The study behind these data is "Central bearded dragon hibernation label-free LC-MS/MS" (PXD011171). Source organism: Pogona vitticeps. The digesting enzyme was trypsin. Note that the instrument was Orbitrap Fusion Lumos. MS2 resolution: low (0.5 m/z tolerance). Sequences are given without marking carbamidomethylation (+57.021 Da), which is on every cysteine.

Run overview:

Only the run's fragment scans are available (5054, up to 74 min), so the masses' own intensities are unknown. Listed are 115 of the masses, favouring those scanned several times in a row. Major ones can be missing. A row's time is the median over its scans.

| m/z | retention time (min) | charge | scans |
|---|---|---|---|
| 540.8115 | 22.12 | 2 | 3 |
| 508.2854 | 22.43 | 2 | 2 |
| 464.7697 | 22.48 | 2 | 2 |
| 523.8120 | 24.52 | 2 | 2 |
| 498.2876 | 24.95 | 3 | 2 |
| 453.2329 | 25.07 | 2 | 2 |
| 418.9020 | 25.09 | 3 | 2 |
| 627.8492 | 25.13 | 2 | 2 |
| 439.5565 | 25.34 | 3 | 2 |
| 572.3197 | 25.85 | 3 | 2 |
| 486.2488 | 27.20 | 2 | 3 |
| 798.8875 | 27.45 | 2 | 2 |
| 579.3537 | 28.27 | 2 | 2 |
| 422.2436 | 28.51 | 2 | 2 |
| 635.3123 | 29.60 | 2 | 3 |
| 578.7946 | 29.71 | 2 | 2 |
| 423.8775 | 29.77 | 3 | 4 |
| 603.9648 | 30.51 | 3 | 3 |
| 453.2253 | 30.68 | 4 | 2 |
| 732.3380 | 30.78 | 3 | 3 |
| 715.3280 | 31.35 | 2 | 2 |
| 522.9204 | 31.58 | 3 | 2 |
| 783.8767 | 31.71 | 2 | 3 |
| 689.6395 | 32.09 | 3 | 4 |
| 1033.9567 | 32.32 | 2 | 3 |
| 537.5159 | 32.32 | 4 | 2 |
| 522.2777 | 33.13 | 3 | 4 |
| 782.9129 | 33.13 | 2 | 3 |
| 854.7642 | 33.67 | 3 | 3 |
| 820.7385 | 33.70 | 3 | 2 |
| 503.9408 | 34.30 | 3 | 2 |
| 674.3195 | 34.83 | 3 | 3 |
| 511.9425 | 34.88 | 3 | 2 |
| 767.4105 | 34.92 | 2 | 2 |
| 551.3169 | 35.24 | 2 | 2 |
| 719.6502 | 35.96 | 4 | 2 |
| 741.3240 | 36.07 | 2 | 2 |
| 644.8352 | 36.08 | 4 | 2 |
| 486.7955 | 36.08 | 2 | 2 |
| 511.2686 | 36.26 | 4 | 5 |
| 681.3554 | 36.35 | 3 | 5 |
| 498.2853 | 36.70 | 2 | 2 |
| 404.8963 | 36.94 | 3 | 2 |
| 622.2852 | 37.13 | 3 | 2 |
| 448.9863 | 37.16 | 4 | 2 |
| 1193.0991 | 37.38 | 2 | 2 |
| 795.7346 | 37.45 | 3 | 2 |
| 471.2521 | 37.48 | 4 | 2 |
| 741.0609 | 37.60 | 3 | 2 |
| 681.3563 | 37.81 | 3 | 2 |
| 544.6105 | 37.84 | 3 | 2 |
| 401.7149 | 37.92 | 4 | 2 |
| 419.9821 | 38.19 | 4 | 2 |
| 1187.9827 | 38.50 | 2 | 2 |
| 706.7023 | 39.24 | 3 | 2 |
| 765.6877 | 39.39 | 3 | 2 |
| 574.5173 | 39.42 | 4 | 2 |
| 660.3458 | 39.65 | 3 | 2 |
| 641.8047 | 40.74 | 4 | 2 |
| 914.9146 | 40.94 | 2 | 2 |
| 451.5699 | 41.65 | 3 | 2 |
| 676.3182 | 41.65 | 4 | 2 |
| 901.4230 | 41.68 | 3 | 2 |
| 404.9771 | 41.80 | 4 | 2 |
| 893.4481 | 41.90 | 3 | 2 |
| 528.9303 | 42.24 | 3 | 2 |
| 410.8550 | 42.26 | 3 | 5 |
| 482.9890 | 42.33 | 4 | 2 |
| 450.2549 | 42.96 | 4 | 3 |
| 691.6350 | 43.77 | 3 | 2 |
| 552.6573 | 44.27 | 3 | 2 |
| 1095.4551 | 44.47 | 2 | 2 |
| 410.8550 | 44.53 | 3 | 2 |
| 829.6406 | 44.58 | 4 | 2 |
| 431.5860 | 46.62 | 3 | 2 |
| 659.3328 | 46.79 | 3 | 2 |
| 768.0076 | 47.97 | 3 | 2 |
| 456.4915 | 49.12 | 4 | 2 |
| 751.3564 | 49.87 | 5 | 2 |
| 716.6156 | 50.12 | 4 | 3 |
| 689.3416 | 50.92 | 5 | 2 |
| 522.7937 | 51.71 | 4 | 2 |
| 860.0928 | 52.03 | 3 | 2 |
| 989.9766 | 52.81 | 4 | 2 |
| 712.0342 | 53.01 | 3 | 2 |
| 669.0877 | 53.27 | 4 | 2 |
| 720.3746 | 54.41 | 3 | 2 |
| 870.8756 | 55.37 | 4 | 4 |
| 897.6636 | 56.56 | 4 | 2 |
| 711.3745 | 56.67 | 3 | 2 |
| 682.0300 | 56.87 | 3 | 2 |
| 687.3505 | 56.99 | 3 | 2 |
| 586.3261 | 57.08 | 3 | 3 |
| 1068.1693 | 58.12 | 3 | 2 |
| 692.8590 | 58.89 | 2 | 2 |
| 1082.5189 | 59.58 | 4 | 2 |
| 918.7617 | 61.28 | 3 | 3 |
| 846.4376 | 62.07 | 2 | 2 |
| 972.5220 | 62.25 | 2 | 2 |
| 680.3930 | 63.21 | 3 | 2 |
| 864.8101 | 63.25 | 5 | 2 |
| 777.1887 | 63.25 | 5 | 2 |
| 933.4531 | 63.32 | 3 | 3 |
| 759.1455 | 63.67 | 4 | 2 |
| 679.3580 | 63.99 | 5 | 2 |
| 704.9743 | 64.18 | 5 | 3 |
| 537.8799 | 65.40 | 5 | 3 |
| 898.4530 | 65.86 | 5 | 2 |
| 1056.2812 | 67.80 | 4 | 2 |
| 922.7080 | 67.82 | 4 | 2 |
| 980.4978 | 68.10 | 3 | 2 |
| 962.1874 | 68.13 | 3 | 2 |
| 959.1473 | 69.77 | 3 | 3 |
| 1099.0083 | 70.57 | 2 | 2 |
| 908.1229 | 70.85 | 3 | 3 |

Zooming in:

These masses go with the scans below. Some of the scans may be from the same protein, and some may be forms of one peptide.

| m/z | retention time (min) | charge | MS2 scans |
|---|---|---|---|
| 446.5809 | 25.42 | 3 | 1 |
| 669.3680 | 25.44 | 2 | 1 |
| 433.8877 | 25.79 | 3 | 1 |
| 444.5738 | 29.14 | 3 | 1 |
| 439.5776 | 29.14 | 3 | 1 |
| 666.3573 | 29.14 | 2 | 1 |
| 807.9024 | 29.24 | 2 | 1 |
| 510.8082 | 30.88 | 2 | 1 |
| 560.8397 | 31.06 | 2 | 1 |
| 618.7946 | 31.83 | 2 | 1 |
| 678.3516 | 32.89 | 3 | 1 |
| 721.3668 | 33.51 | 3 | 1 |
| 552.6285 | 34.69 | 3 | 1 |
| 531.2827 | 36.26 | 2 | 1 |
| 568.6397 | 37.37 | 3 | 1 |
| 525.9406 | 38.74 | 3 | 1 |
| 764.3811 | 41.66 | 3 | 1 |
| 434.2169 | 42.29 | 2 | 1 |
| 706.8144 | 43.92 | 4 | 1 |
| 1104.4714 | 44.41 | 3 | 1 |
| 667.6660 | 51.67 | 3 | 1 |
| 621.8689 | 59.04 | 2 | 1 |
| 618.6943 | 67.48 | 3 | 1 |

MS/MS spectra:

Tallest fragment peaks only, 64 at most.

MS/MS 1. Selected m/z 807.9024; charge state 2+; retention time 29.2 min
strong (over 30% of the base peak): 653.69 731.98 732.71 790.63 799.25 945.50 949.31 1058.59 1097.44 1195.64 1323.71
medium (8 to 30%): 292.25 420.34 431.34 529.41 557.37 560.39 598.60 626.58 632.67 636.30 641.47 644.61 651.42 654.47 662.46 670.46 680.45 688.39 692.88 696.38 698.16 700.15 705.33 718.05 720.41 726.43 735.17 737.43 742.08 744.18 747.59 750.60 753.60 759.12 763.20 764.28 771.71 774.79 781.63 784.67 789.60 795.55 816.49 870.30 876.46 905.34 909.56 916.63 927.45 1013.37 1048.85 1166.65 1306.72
Interpreted peaks:
- 431.34: y3+ +QQR
- 560.39: y4+ +E
- 688.39: y5+ +K
- 816.49: y6+ +Q
- 945.50: y7+ +E
- 1058.59: y8+ +L
- 1195.64: y9+ +H
- 598.60: y9++
- 1323.71: y10+ +Q
- 662.46: y10++
- 726.43: y11++ +Q
- 292.25: b2+ +YQ
- 420.34: b3+ +Q
- 557.37: b4+ +H
- 927.45: b7+ +LEQ
- 1306.72: y10-NH3+
- 1166.65: b9-H2O+
- 670.46: b5+ or y5-H2O+
- 799.25: prec-H2O++
Proposed peptides:
- YQQHLEQKEQQR (99%)

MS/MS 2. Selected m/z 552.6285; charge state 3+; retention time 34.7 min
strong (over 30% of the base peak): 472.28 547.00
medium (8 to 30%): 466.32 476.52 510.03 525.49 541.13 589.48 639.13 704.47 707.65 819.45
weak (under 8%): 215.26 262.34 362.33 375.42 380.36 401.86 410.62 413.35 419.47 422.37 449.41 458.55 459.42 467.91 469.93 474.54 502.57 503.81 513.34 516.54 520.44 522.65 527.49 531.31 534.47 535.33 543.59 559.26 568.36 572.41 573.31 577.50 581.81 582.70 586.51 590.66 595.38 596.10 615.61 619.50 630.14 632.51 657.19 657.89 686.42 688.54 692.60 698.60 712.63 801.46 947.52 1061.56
Interpreted peaks:
- 262.34: y2+ +SR
- 375.42: y3+ +L
- 476.52: y4+ +T
- 589.48: y5+ +L
- 704.47: y6+ +D
- 819.45: y7+ +D
- 947.52: y8+ +K
- 474.54: y8++
- 1061.56: y9+ +N
- 639.13: y11++ +SK
- 707.65: y12++ +H
- 472.28: y12+++
- 510.03: y13+++ +L
- 380.36: b3+ +ELH
- 419.47: b7++
- 534.47: b9++ +DD
- 362.33: b3-H2O+
- 449.41: b4-H2O+
- 577.50: b5-H2O+
- 525.49: b9-H2O++
- 215.26: a2+
- 547.00: prec-H2O+++
- 590.66: y5+ iso1
Proposed peptides:
- ELHSKNKDDLTLSR (99%)

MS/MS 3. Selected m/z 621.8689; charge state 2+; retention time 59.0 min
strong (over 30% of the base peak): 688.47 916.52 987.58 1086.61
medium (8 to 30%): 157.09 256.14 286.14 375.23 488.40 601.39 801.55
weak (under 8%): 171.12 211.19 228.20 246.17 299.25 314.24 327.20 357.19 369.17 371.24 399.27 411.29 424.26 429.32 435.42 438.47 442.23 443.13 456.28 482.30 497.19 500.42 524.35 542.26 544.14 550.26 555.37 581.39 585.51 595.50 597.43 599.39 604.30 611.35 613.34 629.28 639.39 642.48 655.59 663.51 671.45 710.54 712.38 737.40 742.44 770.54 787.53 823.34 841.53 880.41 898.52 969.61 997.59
Interpreted peaks:
- 246.17: y2+ +VK
- 375.23: y3+ +E
- 488.40: y4+ +I
- 601.39: y5+ +L
- 688.47: y6+ +S
- 801.55: y7+ +L
- 916.52: y8+ +D
- 987.58: y9+ +A
- 1086.61: y10+ +V
- 157.09: b2+ +GV
- 256.14: b3+ +V
- 327.20: b4+ +A
- 442.23: b5+ +D
- 555.37: b6+ +L
- 997.59: b10+
- 357.19: y3-H2O+
- 671.45: y6-NH3+
- 898.52: y8-H2O+
- 424.26: b5-H2O+
- 737.40: b8-H2O+
Proposed peptides:
- GVVADLSLIEVK (99%)

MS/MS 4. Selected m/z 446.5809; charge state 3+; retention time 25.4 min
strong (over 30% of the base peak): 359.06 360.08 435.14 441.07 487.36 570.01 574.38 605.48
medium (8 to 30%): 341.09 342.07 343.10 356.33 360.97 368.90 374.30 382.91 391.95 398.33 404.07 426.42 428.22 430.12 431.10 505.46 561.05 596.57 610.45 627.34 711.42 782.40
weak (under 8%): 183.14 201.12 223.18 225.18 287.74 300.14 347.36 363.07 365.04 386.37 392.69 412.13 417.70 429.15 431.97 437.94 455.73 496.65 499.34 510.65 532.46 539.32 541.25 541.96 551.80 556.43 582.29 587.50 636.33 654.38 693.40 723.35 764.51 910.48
Interpreted peaks:
- 487.36: y4+
- 574.38: y5+ +S
- 287.74: y5++
- 711.42: y6+ +H
- 356.33: y6++
- 782.40: y7+ +A
- 391.95: y7++
- 910.48: y8+ +Q
- 455.73: y8++
- 505.46: y9++ +V
- 570.01: y10++ +E
- 605.48: y11++ +A
- 404.07: y11+++
- 428.22: b4+
- 627.34: b6+ +QA
- 764.51: b7+ +H
- 426.42: b8++ +S
- 693.40: y6-H2O+
- 561.05: y10-H2O++
- 183.14: b2-NH3+
- 539.32: b5-NH3+
- 382.91: b7++ or y7-H2O++
- 596.57: b11++ or y11-H2O++
Proposed peptides:
- KAEVQAHSPSRK (99%)

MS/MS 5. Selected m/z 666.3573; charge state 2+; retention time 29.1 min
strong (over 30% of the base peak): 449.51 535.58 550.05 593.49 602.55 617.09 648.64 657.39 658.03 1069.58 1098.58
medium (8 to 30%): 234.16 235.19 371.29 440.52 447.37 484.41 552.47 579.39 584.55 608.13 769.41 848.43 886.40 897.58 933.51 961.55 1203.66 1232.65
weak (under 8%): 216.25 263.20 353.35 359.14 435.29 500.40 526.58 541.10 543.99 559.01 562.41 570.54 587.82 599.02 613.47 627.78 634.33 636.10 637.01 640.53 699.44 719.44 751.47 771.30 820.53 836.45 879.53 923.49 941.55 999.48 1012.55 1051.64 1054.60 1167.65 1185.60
Interpreted peaks:
- 234.16: y2+ +SK
- 371.29: y3+ +H
- 484.41: y4+ +L
- 613.47: y5+ +E
- 769.41: y6+ +R
- 897.58: y7+ +K
- 449.51: y7++
- 1012.55: y8+ +D
- 1069.58: y9+ +G
- 535.58: y9++
- 1232.65: y10+ +Y
- 617.09: y10++
- 263.20: b2+ +VY
- 435.29: b4+ +GD
- 719.44: b6+ +KR
- 848.43: b7+ +E
- 961.55: b8+ +L
- 1098.58: b9+ +H
- 550.05: b9++
- 1185.60: b10+ +S
- 593.49: b10++
- 751.47: y6-H2O+
- 879.53: y7-H2O+
- 440.52: y7-H2O++
- 1051.64: y9-H2O+
- 1167.65: b10-H2O+
- 820.53: a7+
- 933.51: a8+
- 657.39: prec-H2O++
Proposed peptides:
- VYGDKRELHSK (99%)

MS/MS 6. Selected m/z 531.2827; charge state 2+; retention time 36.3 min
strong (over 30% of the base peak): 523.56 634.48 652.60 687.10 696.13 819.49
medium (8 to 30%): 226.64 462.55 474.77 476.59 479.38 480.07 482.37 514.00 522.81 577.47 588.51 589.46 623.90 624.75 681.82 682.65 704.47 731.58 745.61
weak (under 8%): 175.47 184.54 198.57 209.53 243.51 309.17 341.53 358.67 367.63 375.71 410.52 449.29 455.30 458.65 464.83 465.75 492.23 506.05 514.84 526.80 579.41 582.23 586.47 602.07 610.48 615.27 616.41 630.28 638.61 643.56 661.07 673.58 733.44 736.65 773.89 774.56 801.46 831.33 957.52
Against scan 2, this peptide measures about 594.31 Da lighter. Recurring here: scan 2's y5+, y6+ and y7+.
Interpreted peaks:
- 589.46: y5+
- 704.47: y6+ +D
- 819.49: y7+ +D
- 586.47: b5+
- 801.46: y7-H2O+
- 455.30: b4-H2O+
Proposed peptides:
- NKDDLTLSR (95%)

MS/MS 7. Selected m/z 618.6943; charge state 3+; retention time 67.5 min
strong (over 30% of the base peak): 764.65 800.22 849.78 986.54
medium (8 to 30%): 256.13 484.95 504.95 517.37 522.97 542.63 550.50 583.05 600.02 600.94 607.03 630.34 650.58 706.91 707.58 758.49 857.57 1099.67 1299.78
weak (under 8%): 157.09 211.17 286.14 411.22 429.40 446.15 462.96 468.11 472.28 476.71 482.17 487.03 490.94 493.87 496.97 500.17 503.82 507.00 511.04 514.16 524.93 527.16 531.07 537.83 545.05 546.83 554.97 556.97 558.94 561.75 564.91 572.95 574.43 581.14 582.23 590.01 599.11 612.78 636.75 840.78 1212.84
Against scan 3, the neutral mass is about 611.34 Da heavier. Recurring here: scan 3's b3+. Shifted by that mass: that scan's y2+ to 857.57 (y8+ here), y3+ to 986.54 (y9+ here), y4+ to 1099.67 (y10+ here), y5+ to 1212.84 (y11+ here), y6+ to 1299.78 (y12+ here).
Interpreted peaks:
- 446.15: y4+
- 517.37: y5+ +A
- 630.34: y6+ +L
- 758.49: y7+ +K
- 857.57: y8+ +V
- 986.54: y9+ +E
- 493.87: y9++
- 1099.67: y10+ +I
- 550.50: y10++
- 1212.84: y11+ +L
- 607.03: y11++
- 1299.78: y12+ +S
- 650.58: y12++
- 706.91: y13++ +L
- 764.65: y14++ +D
- 800.22: y15++ +A
- 849.78: y16++ +V
- 600.02: y17+++ +V
- 256.13: b3+ +GVV
- 286.14: y2-H2O+
- 484.95: y9-H2O++
Proposed peptides:
- GVVADLSLIEVKLAAAER (99%)

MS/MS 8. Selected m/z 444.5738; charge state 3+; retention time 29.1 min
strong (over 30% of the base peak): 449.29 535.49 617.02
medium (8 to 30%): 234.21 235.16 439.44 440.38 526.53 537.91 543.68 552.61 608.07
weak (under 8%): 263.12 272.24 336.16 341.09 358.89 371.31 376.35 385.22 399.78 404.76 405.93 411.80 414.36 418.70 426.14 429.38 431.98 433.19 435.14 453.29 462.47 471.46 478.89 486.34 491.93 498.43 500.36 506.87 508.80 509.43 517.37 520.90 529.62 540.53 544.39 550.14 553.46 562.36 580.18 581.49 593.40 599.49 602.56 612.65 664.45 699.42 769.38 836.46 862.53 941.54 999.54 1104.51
Same neutral mass as scan 5, at another charge and at about the same time. The peaks in common include that scan's b4+, b10++, y2+, y3+, y6+, y7++, y9++ and y10++.
Interpreted peaks:
- 234.21: y2+ +SK
- 371.31: y3+ +H
- 769.38: y6+ +REL
- 385.22: y6++
- 449.29: y7++ +K
- 535.49: y9++ +GD
- 617.02: y10++ +Y
- 435.14: b4+
- 593.40: b10++
- 440.38: y7-H2O++
- 526.53: y9-H2O++
- 608.07: y10-H2O++
- 235.16: a2+
Proposed peptides:
- VYGDKRELHSK (99%)

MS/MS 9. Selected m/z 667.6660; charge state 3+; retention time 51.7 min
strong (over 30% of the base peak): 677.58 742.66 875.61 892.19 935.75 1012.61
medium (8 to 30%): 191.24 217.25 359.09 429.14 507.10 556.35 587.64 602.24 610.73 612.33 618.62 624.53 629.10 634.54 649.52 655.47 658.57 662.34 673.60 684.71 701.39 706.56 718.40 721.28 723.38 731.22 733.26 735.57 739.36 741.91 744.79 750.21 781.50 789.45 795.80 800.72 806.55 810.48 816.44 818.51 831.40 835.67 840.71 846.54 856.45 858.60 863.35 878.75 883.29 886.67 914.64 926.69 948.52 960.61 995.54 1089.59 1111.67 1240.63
Interpreted peaks:
- 818.51: y7+
- 875.61: y8+ +G
- 1012.61: y9+ +H
- 507.10: y9++
- 1111.67: y10+ +V
- 556.35: y10++
- 1240.63: y11+ +E
- 677.58: y12++ +L
- 741.91: y13++ +E
- 892.19: y16++ +GGW
- 935.75: y17++ +S
- 995.54: y9-NH3+
- 863.35: y15++ or b16++
Proposed peptides:
- MSGGWELEVHGTEAKLTR (99%)

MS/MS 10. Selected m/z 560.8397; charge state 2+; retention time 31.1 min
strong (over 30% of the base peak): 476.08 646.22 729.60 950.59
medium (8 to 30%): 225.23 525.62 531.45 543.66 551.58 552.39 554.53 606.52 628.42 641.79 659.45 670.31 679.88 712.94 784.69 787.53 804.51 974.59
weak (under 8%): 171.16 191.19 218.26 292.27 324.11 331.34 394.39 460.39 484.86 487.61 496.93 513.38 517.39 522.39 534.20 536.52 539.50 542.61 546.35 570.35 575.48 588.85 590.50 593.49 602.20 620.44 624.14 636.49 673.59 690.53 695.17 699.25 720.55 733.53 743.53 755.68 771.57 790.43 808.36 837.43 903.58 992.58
Interpreted peaks:
- 218.26: y2+ +AK
- 331.34: y3+ +L
- 460.39: y4+ +E
- 531.45: y5+ +A
- 659.45: y6+ +K
- 787.53: y7+ +K
- 394.39: y7++
- 950.59: y8+ +Y
- 476.08: y8++
- 525.62: y9++ +V
- 171.16: b2+ +AV
- 590.50: b5+ +YKK
- 790.43: b7+ +AE
- 903.58: b8+ +L
- 974.59: b9+ +A
- 513.38: y5-H2O+
Proposed peptides:
- AVYKKAELAK (99%)

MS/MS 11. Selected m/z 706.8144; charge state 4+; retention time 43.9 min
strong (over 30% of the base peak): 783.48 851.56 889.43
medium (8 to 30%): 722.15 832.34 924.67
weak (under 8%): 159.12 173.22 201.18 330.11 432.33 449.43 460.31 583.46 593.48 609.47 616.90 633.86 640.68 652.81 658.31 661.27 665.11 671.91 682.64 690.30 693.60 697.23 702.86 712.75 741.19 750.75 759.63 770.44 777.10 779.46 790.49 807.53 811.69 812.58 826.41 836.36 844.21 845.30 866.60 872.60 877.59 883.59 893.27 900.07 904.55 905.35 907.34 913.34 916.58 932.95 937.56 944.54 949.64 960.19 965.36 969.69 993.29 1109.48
Interpreted peaks:
- 583.46: y11++
- 693.60: y13++ +GY
- 722.15: y14++ +G
- 779.46: y15++ +D
- 844.21: y16++ +E
- 783.48: y21+++
- 832.34: y22+++ +F
- 889.43: y24+++ +NG
- 159.12: b2+ +SA
- 633.86: b11++
Proposed peptides:
- SANGFPYREDEDGGYGARGPQSSYSR selected as M+1 (90%)

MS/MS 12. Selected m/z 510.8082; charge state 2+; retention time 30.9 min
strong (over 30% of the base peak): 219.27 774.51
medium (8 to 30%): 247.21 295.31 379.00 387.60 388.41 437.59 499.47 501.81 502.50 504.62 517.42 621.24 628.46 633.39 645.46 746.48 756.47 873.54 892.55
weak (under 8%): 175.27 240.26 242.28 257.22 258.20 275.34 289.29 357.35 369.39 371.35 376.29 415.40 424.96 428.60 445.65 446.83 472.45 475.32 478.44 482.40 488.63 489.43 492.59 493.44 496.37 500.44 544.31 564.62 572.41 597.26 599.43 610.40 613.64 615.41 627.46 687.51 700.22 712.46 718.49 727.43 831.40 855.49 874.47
Interpreted peaks:
- 275.34: y2+ +KK
- 388.41: y3+ +I
- 517.42: y4+ +E
- 645.46: y5+ +K
- 774.51: y6+ +E
- 873.54: y7+ +V
- 437.59: y7++
- 247.21: b2+ +FV
- 376.29: b3+ +E
- 633.39: b5+ +KE
- 746.48: b6+ +I
- 257.22: y2-H2O+
- 258.20: y2-NH3+
- 371.35: y3-NH3+
- 499.47: y4-H2O+
- 627.46: y5-H2O+
- 628.46: y5-NH3+
- 756.47: y6-H2O+
- 379.00: y6-H2O++
- 855.49: y7-H2O+
- 615.41: b5-H2O+
- 219.27: a2+
- 718.49: a6+
- 501.81: prec-H2O++
Proposed peptides:
- FVEKEIKK (99%)

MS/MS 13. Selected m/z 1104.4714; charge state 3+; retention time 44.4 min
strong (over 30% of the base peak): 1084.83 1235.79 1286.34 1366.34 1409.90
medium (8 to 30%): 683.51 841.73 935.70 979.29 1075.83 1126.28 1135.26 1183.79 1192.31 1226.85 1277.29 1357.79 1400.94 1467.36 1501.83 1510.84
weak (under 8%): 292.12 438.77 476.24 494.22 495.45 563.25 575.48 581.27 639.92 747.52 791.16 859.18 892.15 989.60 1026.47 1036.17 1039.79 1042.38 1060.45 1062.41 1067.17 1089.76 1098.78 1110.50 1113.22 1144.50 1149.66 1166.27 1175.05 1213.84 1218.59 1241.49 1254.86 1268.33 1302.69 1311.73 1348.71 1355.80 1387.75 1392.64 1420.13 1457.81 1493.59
Interpreted peaks:
- 438.77: y7++
- 989.60: y8+ +L
- 495.45: y8++
- 1149.66: y9+ +C
- 575.48: y9++
- 639.92: y10++ +E
- 683.51: y11++ +S
- 1493.59: y12+ +Q
- 747.52: y12++
- 841.73: y14++ +TS
- 892.15: y15++ +T
- 935.70: y16++ +S
- 979.29: y17++ +S
- 1036.17: y18++ +N
- 1084.83: y19++ +P
- 1135.26: y20++ +T
- 1192.31: y21++ +N
- 1235.79: y22++ +S
- 1286.34: y23++ +T
- 1366.34: y24++ +C
- 1409.90: y25++ +S
- 1467.36: y26++ +D
- 1510.84: y27++ +S
- 292.12: b3+ +SGF
- 494.22: b5+ +SD
- 581.27: b6+ +S
- 1144.50: b11+
- 1241.49: b12+ +P
- 1218.59: b23++
- 1348.71: y11-NH3+
- 1226.85: y22-H2O++
- 1277.29: y23-H2O++
- 1501.83: y27-H2O++
- 476.24: b5-H2O+
- 563.25: b6-H2O+
- 1075.83: y29+++ or y19-H2O++
- 1126.28: y20-H2O++ or b11-H2O+
- 1400.94: y25-H2O++ or y25-NH3++
Proposed peptides:
- SGFSDSCTSNTPNSSTTSQSECLSSEELRR (99%)

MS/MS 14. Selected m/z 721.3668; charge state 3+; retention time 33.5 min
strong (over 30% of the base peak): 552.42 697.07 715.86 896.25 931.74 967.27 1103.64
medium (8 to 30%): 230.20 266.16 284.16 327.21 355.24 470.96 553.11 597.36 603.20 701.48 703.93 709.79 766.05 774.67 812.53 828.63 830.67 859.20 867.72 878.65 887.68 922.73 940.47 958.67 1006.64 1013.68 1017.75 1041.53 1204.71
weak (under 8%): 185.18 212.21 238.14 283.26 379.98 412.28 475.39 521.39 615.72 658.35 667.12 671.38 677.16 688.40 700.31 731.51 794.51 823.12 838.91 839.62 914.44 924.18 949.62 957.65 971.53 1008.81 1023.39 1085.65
Interpreted peaks:
- 238.14: y4++
- 731.51: y6+ +KQ
- 878.65: y7+ +F
- 949.62: y8+ +A
- 1006.64: y9+ +G
- 1103.64: y10+ +P
- 552.42: y10++
- 1204.71: y11+ +T
- 667.12: y12++ +Q
- 774.67: y14++ +TN
- 838.91: y15++ +E
- 867.72: y16++ +G
- 896.25: y17++ +G
- 931.74: y18++ +A
- 967.27: y19++ +A
- 1017.75: y20++ +T
- 230.20: b2+ +QT
- 1085.65: y10-H2O+
- 922.73: y18-H2O++
- 212.21: b2-H2O+
- 283.26: b3-H2O+
- 284.16: b3-NH3+
- 355.24: b4-NH3+
- 412.28: b5-NH3+
- 597.36: b7-H2O+
- 812.53: b9-H2O+
- 940.47: b10-H2O+
- 470.96: b10-H2O++
- 1041.53: b11-H2O+
- 521.39: b11-H2O++
- 688.40: a8+
- 603.20: y11++ or y5+
Proposed peptides:
- QTAAGGETNQTPGAFKQAKEK (99%)

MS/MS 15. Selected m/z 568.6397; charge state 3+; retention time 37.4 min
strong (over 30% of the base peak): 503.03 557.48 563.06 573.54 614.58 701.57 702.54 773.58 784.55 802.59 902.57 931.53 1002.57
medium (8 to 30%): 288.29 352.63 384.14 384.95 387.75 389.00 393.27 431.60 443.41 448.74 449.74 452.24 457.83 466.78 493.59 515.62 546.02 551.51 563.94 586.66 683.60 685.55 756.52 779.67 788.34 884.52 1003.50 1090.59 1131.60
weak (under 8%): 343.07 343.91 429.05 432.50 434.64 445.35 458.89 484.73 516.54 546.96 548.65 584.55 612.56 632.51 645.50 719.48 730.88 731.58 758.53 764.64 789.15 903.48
Interpreted peaks:
- 431.60: y3+ +QRK
- 573.54: y5+ +AA
- 702.54: y6+ +E
- 773.58: y7+ +A
- 902.57: y8+ +E
- 1090.59: y10+ +ST
- 546.02: y10++
- 730.88: y14++
- 515.62: b5+
- 614.58: b6+ +V
- 802.59: b8+ +ST
- 931.53: b9+ +E
- 1002.57: b10+ +A
- 1131.60: b11+ +E
- 779.67: b15++
- 685.55: y6-NH3+
- 756.52: y7-NH3+
- 683.60: b7-H2O+
- 557.48: b11-H2O++
- 701.57: b7+ or b14++
- 563.06: prec-H2O+++
- 516.54: b5+ iso1
- 903.48: y8+ iso1
- 1003.50: b10+ iso1
Proposed peptides:
- SRLASVSTEAEAAQRK (99%)

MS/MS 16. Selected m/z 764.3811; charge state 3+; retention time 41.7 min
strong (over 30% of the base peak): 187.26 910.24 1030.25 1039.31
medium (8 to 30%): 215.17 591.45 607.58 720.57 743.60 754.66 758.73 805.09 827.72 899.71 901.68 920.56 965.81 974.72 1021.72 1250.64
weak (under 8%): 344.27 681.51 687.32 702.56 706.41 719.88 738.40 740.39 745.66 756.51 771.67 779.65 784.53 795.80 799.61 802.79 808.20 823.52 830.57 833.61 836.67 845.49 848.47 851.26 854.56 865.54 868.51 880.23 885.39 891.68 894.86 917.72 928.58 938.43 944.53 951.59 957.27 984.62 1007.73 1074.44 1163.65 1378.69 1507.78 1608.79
Interpreted peaks:
- 591.45: y6+
- 720.57: y7+ +E
- 833.61: y8+ +L
- 920.56: y9+ +S
- 1163.65: y11+ +KD
- 1250.64: y12+ +S
- 1378.69: y13+ +Q
- 1507.78: y14+ +E
- 754.66: y14++
- 1608.79: y15+ +T
- 805.09: y15++
- 910.24: y17++ +PL
- 974.72: y18++ +E
- 1039.31: y19++ +E
- 215.17: b2+ +TI
- 344.27: b3+ +E
- 784.53: b7+
- 851.26: b15++
- 702.56: y7-H2O+
- 965.81: y18-H2O++
- 1030.25: y19-H2O++
- 187.26: a2+
- 756.51: a7+
- 758.73: prec-H2O+++
Proposed peptides:
- TIEEPLTEQSKDSLEGKDSGK (99%)

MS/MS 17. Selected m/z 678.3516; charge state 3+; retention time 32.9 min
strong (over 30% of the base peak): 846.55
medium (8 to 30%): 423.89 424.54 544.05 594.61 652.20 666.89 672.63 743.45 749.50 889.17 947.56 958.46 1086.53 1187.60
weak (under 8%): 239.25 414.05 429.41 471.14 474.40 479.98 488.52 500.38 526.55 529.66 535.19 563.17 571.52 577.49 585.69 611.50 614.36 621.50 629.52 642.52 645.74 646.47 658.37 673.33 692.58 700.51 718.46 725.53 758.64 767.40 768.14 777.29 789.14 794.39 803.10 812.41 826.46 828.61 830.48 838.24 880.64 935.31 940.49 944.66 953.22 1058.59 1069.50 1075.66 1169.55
Interpreted peaks:
- 474.40: y4+
- 621.50: y5+ +F
- 692.58: y6+ +A
- 749.50: y7+ +G
- 846.55: y8+ +P
- 423.89: y8++
- 947.56: y9+ +T
- 1075.66: y10+ +Q
- 767.40: y15++
- 803.10: y16++ +A
- 889.17: y18++ +TA
- 953.22: y19++ +Q
- 429.41: b4+
- 500.38: b5+ +A
- 614.36: b7+ +GG
- 743.45: b8+ +E
- 958.46: b10+ +TN
- 479.98: b10++
- 1086.53: b11+ +Q
- 544.05: b11++
- 1187.60: b12+ +T
- 594.61: b12++
- 239.25: b2-H2O+
- 826.46: b9-H2O+
- 940.49: b10-H2O+
- 672.63: prec-H2O+++
Proposed peptides:
- KQTAAGGETNQTPGAFKQAK (99%)

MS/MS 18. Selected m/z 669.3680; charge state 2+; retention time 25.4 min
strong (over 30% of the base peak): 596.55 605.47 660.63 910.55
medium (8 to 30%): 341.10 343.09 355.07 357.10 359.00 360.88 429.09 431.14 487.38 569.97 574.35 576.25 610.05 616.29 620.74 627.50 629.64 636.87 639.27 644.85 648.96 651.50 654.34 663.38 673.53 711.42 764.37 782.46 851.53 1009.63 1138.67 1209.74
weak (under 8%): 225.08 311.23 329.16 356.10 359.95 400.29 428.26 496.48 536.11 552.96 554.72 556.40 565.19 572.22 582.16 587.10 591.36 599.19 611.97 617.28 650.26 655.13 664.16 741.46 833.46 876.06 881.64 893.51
Same neutral mass as scan 4, at another charge and at about the same time. Recurring here: that scan's b7+, y4+, y5+, y6+, y7+, y8+, y10++ and y11++.
Interpreted peaks:
- 487.38: y4+
- 574.35: y5+ +S
- 711.42: y6+ +H
- 782.46: y7+ +A
- 910.55: y8+ +Q
- 1009.63: y9+ +V
- 1138.67: y10+ +E
- 569.97: y10++
- 1209.74: y11+ +A
- 605.47: y11++
- 329.16: b3+ +KAE
- 428.26: b4+ +V
- 627.50: b6+ +QA
- 764.37: b7+ +H
- 851.53: b8+ +S
- 893.51: y8-NH3+
- 311.23: b3-H2O+
- 833.46: b8-H2O+
- 400.29: a4+
- 596.55: b11++ or y11-H2O++
- 660.63: prec-H2O++
Proposed peptides:
- KAEVQAHSPSRK (99%)

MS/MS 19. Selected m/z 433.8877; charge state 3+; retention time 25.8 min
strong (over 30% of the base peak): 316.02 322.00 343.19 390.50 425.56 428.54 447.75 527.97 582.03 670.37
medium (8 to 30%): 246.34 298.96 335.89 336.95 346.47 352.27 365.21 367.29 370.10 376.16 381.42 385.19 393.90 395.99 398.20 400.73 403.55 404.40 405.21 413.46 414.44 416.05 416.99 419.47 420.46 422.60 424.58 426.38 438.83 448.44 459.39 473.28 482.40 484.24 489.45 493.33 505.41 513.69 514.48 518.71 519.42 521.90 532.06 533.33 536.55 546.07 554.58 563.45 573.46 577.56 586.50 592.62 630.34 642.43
Interpreted peaks:
- 246.34: y2+ +VK
- 493.33: y4+ +SC
- 630.34: y5+ +H
- 316.02: y5++
- 582.03: y10++
- 365.21: b3+ +HAR
- 533.33: b5+ +PA
- 670.37: b6+ +H
- 335.89: b6++
- 404.40: b7++ +H
- 447.75: b8++ +S
- 527.97: b9++ +C
- 577.56: b10++ +V
Proposed peptides:
- HARPAHHSCVK (99%)

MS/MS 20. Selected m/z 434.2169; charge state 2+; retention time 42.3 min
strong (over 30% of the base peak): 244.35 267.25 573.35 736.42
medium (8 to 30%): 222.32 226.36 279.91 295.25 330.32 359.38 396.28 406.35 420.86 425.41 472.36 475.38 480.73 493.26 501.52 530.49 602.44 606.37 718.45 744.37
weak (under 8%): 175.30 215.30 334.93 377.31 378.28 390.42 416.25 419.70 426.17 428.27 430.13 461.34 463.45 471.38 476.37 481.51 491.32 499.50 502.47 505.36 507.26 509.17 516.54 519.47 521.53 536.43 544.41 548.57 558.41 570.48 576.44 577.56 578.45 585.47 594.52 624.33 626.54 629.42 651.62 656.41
Interpreted peaks:
- 244.35: y2+ +PK
- 359.38: y3+ +D
- 472.36: y4+ +I
- 573.35: y5+ +T
- 736.42: y6+ +Y
- 295.25: b2+ +MY
- 396.28: b3+ +T
- 624.33: b5+ +ID
- 226.36: y2-H2O+
- 718.45: y6-H2O+
- 378.28: b3-H2O+
- 491.32: b4-H2O+
- 606.37: b5-H2O+
- 267.25: a2+
- 425.41: prec-H2O++
Proposed peptides:
- MYTIDPK (98%)

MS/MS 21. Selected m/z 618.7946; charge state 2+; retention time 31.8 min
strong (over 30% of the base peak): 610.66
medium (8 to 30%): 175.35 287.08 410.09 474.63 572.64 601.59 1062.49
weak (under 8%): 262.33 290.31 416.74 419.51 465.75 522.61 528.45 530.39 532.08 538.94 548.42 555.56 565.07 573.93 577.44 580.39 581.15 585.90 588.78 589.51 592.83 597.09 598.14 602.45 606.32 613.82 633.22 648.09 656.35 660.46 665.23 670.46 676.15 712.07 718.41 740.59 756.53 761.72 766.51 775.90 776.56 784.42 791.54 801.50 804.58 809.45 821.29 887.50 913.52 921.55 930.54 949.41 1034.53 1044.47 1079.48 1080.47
Interpreted peaks:
- 175.35: y1+ +R
- 572.64: y4+ +RKL
- 287.08: y4++
- 410.09: y6++ +MD
- 474.63: y7++ +E
- 538.94: y8++ +E
- 290.31: b2+ +CE
- 419.51: b3+ +E
- 665.23: b5+ +MD
- 949.41: b7+ +RK
- 1062.49: b8+ +L
- 555.56: y4-NH3+
- 262.33: a2+
Proposed peptides:
- CEEMDRKLR (90%)

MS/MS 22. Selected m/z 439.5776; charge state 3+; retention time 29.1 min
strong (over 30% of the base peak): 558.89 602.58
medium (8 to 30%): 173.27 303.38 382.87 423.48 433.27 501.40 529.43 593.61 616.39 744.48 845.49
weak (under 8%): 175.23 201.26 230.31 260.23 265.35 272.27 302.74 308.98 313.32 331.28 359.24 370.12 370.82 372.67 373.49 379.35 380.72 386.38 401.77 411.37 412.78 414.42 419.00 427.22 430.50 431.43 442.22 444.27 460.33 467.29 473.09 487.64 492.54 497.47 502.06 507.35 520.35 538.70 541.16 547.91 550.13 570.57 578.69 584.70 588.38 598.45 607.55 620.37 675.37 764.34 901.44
Interpreted peaks:
- 175.23: y1+ +R
- 303.38: y2+ +K
- 529.43: y4+ +PE
- 616.39: y5+ +S
- 744.48: y6+ +K
- 845.49: y7+ +T
- 423.48: y7++
- 501.40: y9++ +GV
- 558.89: y10++ +D
- 602.58: y11++ +S
- 201.26: b2+ +LS
- 598.45: y5-H2O+
- 593.61: y11-H2O++
- 173.27: a2+
Proposed peptides:
- LSDGVTKSPEKR (99%)

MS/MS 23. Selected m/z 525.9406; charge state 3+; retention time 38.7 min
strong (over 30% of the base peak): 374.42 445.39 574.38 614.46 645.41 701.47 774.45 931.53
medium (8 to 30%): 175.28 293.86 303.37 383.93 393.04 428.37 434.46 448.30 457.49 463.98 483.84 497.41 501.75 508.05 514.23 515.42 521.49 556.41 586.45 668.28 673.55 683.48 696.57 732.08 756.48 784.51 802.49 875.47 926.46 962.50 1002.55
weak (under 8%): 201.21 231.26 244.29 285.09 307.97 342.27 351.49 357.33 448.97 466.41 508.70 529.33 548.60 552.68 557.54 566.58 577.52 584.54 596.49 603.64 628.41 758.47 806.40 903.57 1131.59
Relative to scan 15, this peptide measures about 128.10 Da lighter. Recurring here: that scan's b5+, b6+, b8+, b9+, b10+ and b11+. Moved by the same mass: scan 15's y3+ to 303.37 (y2+ here), y5+ to 445.39 (y4+ here), y6+ to 574.38 (y5+ here), y7+ to 645.41 (y6+ here), y8+ to 774.45 (y7+ here).
Interpreted peaks:
- 175.28: y1+ +R
- 303.37: y2+ +Q
- 374.42: y3+ +A
- 445.39: y4+ +A
- 574.38: y5+ +E
- 645.41: y6+ +A
- 774.45: y7+ +E
- 875.47: y8+ +T
- 962.50: y9+ +S
- 244.29: b2+ +SR
- 357.33: b3+ +L
- 428.37: b4+ +A
- 515.42: b5+ +S
- 614.46: b6+ +V
- 307.97: b6++
- 351.49: b7++ +S
- 802.49: b8+ +T
- 931.53: b9+ +E
- 466.41: b9++
- 1002.55: b10+ +A
- 501.75: b10++
- 1131.59: b11+ +E
- 556.41: y5-H2O+
- 596.49: b6-H2O+
- 683.48: b7-H2O+
- 342.27: b7-H2O++
- 784.51: b8-H2O+
- 457.49: b9-H2O++
- 586.45: a6+
- 497.41: b5-H2O+ or y14+++
- 701.47: b7+ or b14++
- 557.54: y5-H2O+ iso1
Proposed peptides:
- SRLASVSTEAEAAQR (99%)

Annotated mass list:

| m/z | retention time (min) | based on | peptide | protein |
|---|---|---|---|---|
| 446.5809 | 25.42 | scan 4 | KAEVQAHSPSRK | MAP2 |
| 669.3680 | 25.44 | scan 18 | KAEVQAHSPSRK | MAP2 |
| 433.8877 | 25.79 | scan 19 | HARPAHHSCVK | MAP2 |
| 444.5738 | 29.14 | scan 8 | VYGDKRELHSK | MAP2 |
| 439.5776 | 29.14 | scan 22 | LSDGVTKSPEKR | MAP2 |
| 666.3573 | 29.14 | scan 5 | VYGDKRELHSK | MAP2 |
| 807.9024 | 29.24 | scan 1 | YQQHLEQKEQQR | WDR47 |
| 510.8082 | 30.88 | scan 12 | FVEKEIKK | ATP6V0A1 |
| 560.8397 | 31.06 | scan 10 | AVYKKAELAK | MAP2 |
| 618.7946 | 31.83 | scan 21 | CEEMDRKLR | ATP6V0A1 |
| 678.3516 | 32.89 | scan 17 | KQTAAGGETNQTPGAFKQAK | MAP2 |
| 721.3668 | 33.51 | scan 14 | QTAAGGETNQTPGAFKQAKEK | MAP2 |
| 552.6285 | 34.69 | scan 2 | ELHSKNKDDLTLSR | MAP2 |
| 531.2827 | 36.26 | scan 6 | NKDDLTLSR | MAP2 |
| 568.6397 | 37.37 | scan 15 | SRLASVSTEAEAAQRK | MAP2 |
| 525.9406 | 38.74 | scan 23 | SRLASVSTEAEAAQR | MAP2 |
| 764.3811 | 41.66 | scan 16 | TIEEPLTEQSKDSLEGKDSGK | MAP2 |
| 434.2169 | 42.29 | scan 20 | MYTIDPK | MAP2 |
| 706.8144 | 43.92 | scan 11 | SANGFPYREDEDGGYGARGPQSSYSR selected as M+1 | MAP2 |
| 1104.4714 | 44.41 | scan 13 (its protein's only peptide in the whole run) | SGFSDSCTSNTPNSSTTSQSECLSSEELRR | ATXN3 (rests on one peptide) |
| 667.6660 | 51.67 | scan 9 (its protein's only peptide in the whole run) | MSGGWELEVHGTEAKLTR | C1QBP (rests on one peptide) |
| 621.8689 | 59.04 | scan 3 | GVVADLSLIEVK | MAP2 |
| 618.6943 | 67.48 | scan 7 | GVVADLSLIEVKLAAAER | MAP2 |

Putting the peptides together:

- Scans 2, 3, 4, 5, 6, 7, 8, 10, 11, 14, 15, 16, 17, 18, 19, 20, 22 and 23: 16 peptides of Microtubule-associated protein (MAP2, A0A6J0SJ26). These scans cover residues 44-69, 583-603, 721-747, 878-893, 964-981, 1585-1606, 1615-1625 and 1627-1660 of its 1982 residues.
- Scans 12 and 21: 2 peptides of V-type proton ATPase subunit a (ATP6V0A1, A0A6J0SXZ6). These scans cover residues 58-74 of its 869 residues.